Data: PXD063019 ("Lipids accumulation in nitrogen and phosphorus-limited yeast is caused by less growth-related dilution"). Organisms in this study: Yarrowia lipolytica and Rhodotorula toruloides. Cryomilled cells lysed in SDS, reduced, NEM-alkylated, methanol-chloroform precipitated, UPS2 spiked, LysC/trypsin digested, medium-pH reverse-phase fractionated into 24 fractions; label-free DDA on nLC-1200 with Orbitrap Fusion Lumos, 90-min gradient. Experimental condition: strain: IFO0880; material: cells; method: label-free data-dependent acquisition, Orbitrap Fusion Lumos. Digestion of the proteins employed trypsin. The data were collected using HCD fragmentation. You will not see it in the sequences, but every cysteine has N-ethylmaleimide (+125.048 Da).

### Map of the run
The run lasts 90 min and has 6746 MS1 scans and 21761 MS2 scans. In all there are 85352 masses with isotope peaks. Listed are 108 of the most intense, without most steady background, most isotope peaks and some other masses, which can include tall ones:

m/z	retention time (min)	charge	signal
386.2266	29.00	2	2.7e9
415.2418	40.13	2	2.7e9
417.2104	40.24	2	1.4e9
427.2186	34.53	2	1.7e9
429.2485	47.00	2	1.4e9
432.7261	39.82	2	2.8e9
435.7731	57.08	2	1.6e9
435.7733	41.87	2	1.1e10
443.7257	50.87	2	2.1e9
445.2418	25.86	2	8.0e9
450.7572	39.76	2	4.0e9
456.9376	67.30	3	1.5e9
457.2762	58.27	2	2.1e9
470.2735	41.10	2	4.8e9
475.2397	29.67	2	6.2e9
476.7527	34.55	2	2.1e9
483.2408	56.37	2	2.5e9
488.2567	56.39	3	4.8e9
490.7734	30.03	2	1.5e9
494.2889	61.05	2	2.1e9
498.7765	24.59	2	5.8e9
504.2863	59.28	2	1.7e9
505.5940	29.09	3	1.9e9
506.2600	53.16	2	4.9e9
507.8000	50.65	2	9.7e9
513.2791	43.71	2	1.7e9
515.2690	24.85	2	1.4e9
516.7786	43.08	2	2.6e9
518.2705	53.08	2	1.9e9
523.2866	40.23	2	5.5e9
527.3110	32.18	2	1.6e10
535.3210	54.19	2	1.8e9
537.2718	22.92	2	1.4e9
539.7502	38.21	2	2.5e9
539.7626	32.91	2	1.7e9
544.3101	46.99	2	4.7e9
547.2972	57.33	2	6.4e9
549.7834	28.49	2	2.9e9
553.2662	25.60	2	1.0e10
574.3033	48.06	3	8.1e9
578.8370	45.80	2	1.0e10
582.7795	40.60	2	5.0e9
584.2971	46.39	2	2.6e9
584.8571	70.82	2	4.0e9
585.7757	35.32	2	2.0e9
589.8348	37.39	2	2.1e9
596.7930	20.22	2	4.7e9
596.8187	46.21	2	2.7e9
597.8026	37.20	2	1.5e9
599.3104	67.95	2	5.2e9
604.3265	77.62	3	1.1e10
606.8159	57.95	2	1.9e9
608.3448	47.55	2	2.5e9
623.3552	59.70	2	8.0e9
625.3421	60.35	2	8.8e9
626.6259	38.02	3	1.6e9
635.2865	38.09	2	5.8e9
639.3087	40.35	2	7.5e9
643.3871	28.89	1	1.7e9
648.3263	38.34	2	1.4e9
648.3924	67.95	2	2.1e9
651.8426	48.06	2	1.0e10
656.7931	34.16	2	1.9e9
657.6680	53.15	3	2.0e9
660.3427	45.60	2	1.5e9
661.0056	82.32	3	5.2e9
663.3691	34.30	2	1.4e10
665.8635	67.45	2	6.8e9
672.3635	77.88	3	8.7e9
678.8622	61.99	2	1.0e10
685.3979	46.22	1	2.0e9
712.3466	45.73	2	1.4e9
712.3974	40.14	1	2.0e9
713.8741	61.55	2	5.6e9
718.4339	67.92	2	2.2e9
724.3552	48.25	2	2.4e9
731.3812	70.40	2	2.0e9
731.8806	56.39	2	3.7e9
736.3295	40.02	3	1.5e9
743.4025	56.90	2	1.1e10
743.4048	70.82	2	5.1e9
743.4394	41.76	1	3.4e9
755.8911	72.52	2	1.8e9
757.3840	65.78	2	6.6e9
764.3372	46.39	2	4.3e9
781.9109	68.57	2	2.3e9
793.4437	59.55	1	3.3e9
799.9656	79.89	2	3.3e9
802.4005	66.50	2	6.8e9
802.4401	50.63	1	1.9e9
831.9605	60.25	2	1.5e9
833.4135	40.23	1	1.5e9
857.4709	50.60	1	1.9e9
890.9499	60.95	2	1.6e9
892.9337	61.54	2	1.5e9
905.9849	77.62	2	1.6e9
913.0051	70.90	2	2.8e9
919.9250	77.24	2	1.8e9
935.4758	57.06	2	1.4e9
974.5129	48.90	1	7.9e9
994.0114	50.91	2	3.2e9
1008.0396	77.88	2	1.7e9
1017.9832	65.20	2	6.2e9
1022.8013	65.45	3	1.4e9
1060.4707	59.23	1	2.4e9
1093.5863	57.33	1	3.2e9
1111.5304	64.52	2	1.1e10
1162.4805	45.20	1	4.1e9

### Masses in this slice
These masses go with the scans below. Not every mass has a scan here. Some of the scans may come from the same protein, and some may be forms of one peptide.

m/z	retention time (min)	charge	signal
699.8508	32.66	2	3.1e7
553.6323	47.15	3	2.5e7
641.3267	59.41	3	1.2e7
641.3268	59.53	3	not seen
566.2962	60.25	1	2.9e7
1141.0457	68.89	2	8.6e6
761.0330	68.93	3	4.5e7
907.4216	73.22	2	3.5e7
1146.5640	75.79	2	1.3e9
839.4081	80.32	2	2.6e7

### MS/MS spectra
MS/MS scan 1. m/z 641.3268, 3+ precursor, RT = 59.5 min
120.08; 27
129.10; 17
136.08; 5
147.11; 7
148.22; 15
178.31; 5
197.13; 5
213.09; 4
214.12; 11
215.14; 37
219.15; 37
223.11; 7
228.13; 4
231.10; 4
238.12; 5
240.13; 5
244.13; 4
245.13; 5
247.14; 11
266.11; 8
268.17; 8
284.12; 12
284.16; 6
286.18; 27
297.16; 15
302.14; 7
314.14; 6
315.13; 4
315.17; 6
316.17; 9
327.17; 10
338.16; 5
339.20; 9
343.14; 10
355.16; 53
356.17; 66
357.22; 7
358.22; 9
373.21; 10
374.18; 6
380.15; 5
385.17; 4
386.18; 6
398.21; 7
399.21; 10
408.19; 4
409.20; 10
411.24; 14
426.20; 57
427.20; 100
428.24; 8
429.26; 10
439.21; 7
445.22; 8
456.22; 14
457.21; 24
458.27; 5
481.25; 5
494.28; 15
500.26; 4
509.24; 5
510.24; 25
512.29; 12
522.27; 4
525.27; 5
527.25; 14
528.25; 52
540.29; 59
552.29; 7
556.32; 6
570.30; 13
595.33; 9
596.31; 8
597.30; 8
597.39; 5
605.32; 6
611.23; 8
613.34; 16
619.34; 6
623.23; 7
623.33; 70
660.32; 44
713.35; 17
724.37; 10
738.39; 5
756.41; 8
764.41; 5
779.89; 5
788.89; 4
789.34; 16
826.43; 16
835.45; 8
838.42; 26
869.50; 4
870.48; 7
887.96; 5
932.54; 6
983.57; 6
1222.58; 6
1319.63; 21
Rank 1: FVVEKPPAGSGDFFAPEK
How sure: high, 99%
Matched peaks: 120.08 -> F immonium; 129.10 -> y1-H2O; 147.11 -> y1; 219.15 -> a2; 247.14 -> b2; 339.20 -> VEK-H2O internal; 357.22 -> VEK internal; 373.21 -> y3; 427.20 -> y7++; 660.32 -> y13++; 724.37 -> y14++; 738.39 -> y6; 779.89 -> y15-H2O++; 788.89 -> y15++; 838.42 -> y16++; 887.96 -> y17++; 1222.58 -> y12; 1319.63 -> y13

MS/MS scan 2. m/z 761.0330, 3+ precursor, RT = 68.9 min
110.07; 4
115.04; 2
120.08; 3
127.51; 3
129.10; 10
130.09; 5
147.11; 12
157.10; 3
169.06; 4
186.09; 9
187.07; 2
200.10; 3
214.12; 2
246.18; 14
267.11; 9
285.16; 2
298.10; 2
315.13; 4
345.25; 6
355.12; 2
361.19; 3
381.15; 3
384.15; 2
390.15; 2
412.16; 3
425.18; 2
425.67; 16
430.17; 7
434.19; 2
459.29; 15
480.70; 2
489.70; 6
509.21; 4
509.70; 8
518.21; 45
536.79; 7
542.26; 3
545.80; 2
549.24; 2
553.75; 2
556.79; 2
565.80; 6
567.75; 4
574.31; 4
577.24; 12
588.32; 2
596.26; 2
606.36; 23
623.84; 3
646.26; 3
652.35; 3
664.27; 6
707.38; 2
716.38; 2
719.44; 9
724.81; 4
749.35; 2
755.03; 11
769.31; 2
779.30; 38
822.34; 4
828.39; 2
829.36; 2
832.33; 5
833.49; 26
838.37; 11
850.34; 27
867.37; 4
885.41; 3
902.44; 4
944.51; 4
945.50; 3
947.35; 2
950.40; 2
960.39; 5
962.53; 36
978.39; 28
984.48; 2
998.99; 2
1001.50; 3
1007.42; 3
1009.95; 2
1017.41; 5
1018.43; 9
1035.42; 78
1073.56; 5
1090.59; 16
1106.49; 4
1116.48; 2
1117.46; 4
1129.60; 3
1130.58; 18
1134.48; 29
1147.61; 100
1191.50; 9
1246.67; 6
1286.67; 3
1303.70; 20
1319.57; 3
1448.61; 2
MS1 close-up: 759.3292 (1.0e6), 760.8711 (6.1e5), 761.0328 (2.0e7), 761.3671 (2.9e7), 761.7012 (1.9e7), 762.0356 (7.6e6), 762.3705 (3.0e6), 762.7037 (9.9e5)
Rank 1: HEYFSDAQGVGQENLFNVVK
How sure: high, 99%
Matched peaks: 110.07 -> H immonium; 120.08 -> F immonium; 129.10 -> y1-H2O; 130.09 -> y1-NH3; 147.11 -> y1; 157.10 -> GV internal; 186.09 -> QG internal; 187.07 -> DA internal; 200.10 -> AQ internal; 214.12 -> NV internal; 246.18 -> y2; 267.11 -> b2; 285.16 -> QGV internal; 315.13 -> DAQ internal; 345.25 -> y3; 361.19 -> FNV internal; 381.15 -> b6-H2O++; 390.15 -> b6++; 425.67 -> b7++; 430.17 -> b3; 459.29 -> y4; 480.70 -> b8-H2O++; 489.70 -> b8++; 509.21 -> b9-H2O++; 509.70 -> b9-NH3++; 518.21 -> b9++; 536.79 -> y9-H2O++; 545.80 -> y9++; 549.24 -> a4; 565.80 -> y10-NH3++; 567.75 -> b10++; 574.31 -> y10++; 577.24 -> b4; 596.26 -> b11++; 606.36 -> y5; 623.84 -> y11++; 646.26 -> b5-H2O; 652.35 -> y12++; 664.27 -> b5; 707.38 -> y13-H2O++; 716.38 -> y13++; 719.44 -> y6; 724.81 -> b13++; 755.03 -> precursor-H2O+++; 779.30 -> b6; 822.34 -> a7; 829.36 -> b15-H2O++; 832.33 -> b7-H2O; 833.49 -> y7; 838.37 -> b15++; 850.34 -> b7; 944.51 -> y8-H2O; 945.50 -> y8-NH3; 950.40 -> a8; 960.39 -> b8-H2O; 962.53 -> y8; 978.39 -> b8; 998.99 -> y18-H2O++; 1007.42 -> a9; 1009.95 -> b18-NH3++; 1017.41 -> b9-H2O; 1035.42 -> b9; 1073.56 -> y9-NH3; 1090.59 -> y9; 1106.49 -> a10; 1116.48 -> b10-H2O; 1117.46 -> b10-NH3; 1129.60 -> y10-H2O; 1130.58 -> y10-NH3; 1134.48 -> b10; 1147.61 -> y10; 1191.50 -> b11; 1246.67 -> y11; 1286.67 -> y12-NH3; 1303.70 -> y12; 1319.57 -> b12; 1448.61 -> b13

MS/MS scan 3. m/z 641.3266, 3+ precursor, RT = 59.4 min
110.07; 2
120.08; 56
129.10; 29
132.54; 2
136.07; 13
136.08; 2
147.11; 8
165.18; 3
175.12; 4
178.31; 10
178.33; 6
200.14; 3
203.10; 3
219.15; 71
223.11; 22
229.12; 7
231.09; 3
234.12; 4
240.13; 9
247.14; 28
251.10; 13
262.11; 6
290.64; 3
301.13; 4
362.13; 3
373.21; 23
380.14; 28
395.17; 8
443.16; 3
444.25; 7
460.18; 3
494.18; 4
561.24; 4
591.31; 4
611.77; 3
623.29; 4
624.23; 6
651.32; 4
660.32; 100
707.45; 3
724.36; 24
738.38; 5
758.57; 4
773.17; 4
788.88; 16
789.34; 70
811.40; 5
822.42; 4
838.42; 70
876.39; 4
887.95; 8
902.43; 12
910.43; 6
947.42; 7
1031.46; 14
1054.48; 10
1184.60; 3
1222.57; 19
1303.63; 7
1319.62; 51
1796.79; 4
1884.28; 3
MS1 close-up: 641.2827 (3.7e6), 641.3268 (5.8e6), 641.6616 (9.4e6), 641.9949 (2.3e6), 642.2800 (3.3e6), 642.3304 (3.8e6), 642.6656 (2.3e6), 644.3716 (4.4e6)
Same precursor as scan 1 and at about the same time. The peaks in common include scan 1's y6, y12, y13, y13++, y14++, y15++, y16++ and y17++.
Rank 1: FVVEKPPAGSGDFFAPEK
How sure: high, 99%
Matched peaks: 120.08 -> F immonium; 129.10 -> y1-H2O; 147.11 -> y1; 219.15 -> a2; 229.12 -> VE internal; 247.14 -> b2; 373.21 -> y3; 444.25 -> y4; 591.31 -> y5; 651.32 -> y13-H2O++; 660.32 -> y13++; 724.36 -> y14++; 738.38 -> y6; 788.88 -> y15++; 838.42 -> y16++; 887.95 -> y17++; 910.43 -> y8; 1054.48 -> y10; 1184.60 -> b12; 1222.57 -> y12; 1319.62 -> y13

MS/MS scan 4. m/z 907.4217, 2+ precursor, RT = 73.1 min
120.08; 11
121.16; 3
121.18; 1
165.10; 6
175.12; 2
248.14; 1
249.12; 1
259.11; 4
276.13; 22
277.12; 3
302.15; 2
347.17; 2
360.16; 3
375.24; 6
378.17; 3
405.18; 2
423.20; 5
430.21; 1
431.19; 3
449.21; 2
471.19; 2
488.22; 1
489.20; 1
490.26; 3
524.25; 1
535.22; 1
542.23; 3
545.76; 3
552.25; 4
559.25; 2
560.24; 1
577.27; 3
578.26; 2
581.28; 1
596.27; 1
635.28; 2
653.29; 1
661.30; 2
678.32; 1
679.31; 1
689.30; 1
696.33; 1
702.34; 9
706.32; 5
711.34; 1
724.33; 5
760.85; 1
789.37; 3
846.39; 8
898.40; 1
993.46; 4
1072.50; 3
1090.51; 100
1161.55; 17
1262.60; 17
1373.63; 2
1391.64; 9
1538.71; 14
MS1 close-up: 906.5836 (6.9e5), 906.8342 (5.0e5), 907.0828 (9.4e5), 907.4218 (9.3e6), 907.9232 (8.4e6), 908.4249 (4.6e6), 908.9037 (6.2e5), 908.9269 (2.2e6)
Rank 1: FQFETAPFGSPDDSLR
How sure: high, 99%
Matched peaks: 120.08 -> F immonium; 175.12 -> y1; 248.14 -> a2; 249.12 -> FE-CO internal; 259.11 -> b2-NH3; 276.13 -> b2; 277.12 -> FE internal; 302.15 -> PFG internal; 360.16 -> FET-H2O internal; 375.24 -> y3; 378.17 -> FET internal; 405.18 -> QFE internal; 423.20 -> b3; 449.21 -> FETA internal; 490.26 -> y4; 524.25 -> a4; 535.22 -> b4-NH3; 545.76 -> y10++; 552.25 -> b4; 581.28 -> y11++; 635.28 -> b5-H2O; 653.29 -> b5; 696.33 -> a6; 702.34 -> y6; 706.32 -> b6-H2O; 724.33 -> b6; 760.85 -> y14-H2O++; 789.37 -> y7; 846.39 -> y8; 993.46 -> y9; 1072.50 -> y10-H2O; 1090.51 -> y10; 1161.55 -> y11; 1262.60 -> y12; 1373.63 -> y13-H2O; 1391.64 -> y13; 1538.71 -> y14

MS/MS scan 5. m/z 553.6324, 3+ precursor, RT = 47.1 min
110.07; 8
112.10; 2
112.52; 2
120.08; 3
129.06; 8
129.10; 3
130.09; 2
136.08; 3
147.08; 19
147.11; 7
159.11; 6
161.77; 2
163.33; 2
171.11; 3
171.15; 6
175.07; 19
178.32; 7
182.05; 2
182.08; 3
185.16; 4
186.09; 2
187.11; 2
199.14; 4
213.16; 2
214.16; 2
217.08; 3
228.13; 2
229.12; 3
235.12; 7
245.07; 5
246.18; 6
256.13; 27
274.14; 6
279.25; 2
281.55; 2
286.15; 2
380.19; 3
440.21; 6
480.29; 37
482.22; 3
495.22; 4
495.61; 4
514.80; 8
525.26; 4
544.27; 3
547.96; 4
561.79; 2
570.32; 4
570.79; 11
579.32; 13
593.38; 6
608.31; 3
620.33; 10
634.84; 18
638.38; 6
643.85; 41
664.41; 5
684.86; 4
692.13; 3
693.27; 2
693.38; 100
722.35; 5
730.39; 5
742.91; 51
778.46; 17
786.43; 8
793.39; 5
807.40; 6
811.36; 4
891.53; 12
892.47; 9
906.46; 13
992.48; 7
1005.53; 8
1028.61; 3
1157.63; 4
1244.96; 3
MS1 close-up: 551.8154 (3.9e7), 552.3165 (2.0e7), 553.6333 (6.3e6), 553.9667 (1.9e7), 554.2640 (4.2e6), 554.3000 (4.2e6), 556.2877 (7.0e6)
Rank 1: no reliable match

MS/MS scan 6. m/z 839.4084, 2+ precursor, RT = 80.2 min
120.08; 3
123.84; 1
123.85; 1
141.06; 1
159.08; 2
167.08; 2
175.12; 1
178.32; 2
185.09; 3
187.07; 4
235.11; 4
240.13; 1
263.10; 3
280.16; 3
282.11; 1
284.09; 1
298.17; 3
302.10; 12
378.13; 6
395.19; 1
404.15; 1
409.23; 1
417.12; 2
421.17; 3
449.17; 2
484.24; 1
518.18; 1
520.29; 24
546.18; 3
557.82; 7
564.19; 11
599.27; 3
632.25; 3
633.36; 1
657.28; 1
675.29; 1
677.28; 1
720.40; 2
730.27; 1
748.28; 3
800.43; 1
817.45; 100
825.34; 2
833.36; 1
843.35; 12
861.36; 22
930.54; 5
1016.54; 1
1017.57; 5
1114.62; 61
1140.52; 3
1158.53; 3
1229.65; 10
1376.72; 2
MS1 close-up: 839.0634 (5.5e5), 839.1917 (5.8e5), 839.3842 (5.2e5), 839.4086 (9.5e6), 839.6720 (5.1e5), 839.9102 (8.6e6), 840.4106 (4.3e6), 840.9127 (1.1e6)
Rank 1: GEDFDPSIPSIPFTR
How sure: high, 99%
Matched peaks: 120.08 -> F immonium; 159.08 -> a2; 167.08 -> PS-H2O internal; 175.12 -> y1; 185.09 -> PS internal; 187.07 -> b2; 235.11 -> DF-CO internal; 263.10 -> DF internal; 280.16 -> PSI-H2O internal; 284.09 -> b3-H2O; 298.17 -> PSI internal; 302.10 -> b3; 378.13 -> DFD internal; 409.23 -> y7++; 421.17 -> a4; 449.17 -> b4; 520.29 -> y4; 546.18 -> b5-H2O; 557.82 -> y10++; 564.19 -> b5; 633.36 -> y5; 720.40 -> y6; 730.27 -> b7-H2O; 748.28 -> b7; 800.43 -> y7-NH3; 817.45 -> y7; 833.36 -> a8; 843.35 -> b8-H2O; 861.36 -> b8; 930.54 -> y8; 1017.57 -> y9; 1114.62 -> y10; 1140.52 -> b11-H2O; 1158.53 -> b11; 1229.65 -> y11; 1376.72 -> y12

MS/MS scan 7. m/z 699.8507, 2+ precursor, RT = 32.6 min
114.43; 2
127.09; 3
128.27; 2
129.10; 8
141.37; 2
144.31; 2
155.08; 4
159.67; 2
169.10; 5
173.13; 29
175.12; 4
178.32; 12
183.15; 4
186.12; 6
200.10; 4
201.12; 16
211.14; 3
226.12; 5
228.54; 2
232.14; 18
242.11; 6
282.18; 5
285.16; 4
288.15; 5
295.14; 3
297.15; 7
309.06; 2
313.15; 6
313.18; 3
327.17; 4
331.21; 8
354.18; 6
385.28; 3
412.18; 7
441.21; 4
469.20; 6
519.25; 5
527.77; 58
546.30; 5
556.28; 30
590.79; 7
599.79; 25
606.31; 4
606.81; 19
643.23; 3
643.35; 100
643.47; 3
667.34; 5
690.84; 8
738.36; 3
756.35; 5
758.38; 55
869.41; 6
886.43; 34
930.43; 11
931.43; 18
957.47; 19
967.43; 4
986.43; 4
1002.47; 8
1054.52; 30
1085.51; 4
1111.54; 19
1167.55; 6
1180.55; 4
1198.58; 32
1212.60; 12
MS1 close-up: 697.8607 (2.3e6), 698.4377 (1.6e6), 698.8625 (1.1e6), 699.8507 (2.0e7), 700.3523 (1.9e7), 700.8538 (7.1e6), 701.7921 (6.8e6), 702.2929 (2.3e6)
Rank 1: SLSGPAQDPTNVGR
How sure: high, 99%
Matched peaks: 127.09 -> GP-CO internal; 155.08 -> GP internal; 169.10 -> PA internal; 173.13 -> a2; 175.12 -> y1; 200.10 -> AQ internal; 201.12 -> b2; 226.12 -> GPA internal; 232.14 -> y2; 242.11 -> SGP internal; 288.15 -> b3; 295.14 -> PTN-H2O internal; 297.15 -> PAQ internal; 313.15 -> PTN internal; 327.17 -> b4-H2O; 331.21 -> y3; 354.18 -> GPAQ internal; 412.18 -> PAQD internal; 519.25 -> y10-NH3++; 527.77 -> y10++; 546.30 -> y5; 556.28 -> y11++; 590.79 -> y12-H2O++; 599.79 -> y12++; 643.35 -> y6; 690.84 -> precursor-H2O++; 756.35 -> b8; 758.38 -> y7; 869.41 -> y8-NH3; 886.43 -> y8; 957.47 -> y9; 1054.52 -> y10; 1111.54 -> y11; 1167.55 -> b12; 1198.58 -> y12

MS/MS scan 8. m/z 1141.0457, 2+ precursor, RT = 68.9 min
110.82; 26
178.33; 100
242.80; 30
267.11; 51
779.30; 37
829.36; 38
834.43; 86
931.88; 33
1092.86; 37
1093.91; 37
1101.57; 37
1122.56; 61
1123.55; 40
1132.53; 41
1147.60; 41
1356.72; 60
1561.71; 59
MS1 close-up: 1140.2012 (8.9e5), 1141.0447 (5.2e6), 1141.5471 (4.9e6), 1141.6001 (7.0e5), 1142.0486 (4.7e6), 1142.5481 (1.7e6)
The same neutral mass as scan 2, at another charge and at about the same time. The peaks in common include scan 2's b2, b6 and y10.
Rank 1: HEYFSDAQGVGQENLFNVVK
How sure: low, 60%
Matched peaks: 267.11 -> b2; 779.30 -> b6; 829.36 -> b15-H2O++; 1132.53 -> precursor-NH3++; 1147.60 -> y10

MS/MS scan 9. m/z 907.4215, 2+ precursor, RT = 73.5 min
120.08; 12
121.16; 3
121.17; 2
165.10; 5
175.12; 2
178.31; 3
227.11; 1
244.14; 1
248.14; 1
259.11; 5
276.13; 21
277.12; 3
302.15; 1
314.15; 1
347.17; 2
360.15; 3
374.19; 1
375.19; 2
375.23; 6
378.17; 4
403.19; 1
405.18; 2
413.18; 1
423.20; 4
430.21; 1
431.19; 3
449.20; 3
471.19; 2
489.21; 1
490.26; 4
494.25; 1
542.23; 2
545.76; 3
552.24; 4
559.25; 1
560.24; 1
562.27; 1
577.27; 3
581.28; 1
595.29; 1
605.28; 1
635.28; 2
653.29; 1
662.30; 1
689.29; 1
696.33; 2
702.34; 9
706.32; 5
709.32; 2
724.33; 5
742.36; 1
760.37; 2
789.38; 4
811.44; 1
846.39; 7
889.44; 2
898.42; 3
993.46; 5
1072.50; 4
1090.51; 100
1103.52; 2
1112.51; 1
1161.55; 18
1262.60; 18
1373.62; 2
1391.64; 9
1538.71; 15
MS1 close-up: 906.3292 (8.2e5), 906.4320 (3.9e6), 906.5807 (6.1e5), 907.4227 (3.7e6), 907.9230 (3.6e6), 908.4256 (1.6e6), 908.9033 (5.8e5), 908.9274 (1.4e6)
The same precursor as scan 4 and at about the same time. The peaks in common include scan 4's y9, y10, y10++, y11, y11++, y12, y13 and y14.
Rank 1: FQFETAPFGSPDDSLR
How sure: high, 99%
Matched peaks: 120.08 -> F immonium; 175.12 -> y1; 248.14 -> a2; 259.11 -> b2-NH3; 276.13 -> b2; 277.12 -> FE internal; 302.15 -> PFG internal; 360.15 -> FET-H2O internal; 375.23 -> y3; 378.17 -> FET internal; 423.20 -> b3; 449.20 -> FETA internal; 490.26 -> y4; 545.76 -> y10++; 552.24 -> b4; 581.28 -> y11++; 605.28 -> y5; 635.28 -> b5-H2O; 653.29 -> b5; 696.33 -> y13++; 702.34 -> y6; 706.32 -> b6-H2O; 724.33 -> b6; 789.38 -> y7; 846.39 -> y8; 898.42 -> precursor-H2O++; 993.46 -> y9; 1072.50 -> y10-H2O; 1090.51 -> y10; 1112.51 -> b10; 1161.55 -> y11; 1262.60 -> y12; 1373.62 -> y13-H2O; 1391.64 -> y13; 1538.71 -> y14

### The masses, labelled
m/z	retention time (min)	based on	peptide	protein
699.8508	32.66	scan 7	SLSGPAQDPTNVGR	Chloride channel protein (A0A0K3CG23)
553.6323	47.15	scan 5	unlabelled	-
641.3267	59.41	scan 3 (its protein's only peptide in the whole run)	FVVEKPPAGSGDFFAPEK	RHTO0S04e08196g1_1 (A0A061AQ72) (rests on one peptide)
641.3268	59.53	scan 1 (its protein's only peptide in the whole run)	FVVEKPPAGSGDFFAPEK	RHTO0S04e08196g1_1 (A0A061AQ72) (rests on one peptide)
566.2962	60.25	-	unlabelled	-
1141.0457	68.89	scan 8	HEYFSDAQGVGQENLFNVVK (uncertain)	Chloride channel protein (A0A0K3CG23), if the peptide is right
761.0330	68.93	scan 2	HEYFSDAQGVGQENLFNVVK	Chloride channel protein (A0A0K3CG23)
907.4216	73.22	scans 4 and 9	FQFETAPFGSPDDSLR	Uncharacterized protein (A0A0K3CS67)
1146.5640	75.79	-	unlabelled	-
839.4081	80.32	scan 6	GEDFDPSIPSIPFTR	Uncharacterized protein (A0A0K3CS67)

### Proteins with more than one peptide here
- Scans 2 and 7: 2 peptides of Chloride channel protein (FGENESH: predicted gene_6.310, A0A0K3CG23). These scans cover residues 255-268 and 540-559 of its 1632 residues. Scan 8 may belong here too.
- Scans 4, 6 and 9: 2 peptides of Uncharacterized protein (FGENESH: predicted gene_12.47, A0A0K3CS67). These scans cover residues 42-57 and 197-211 of its 521 residues.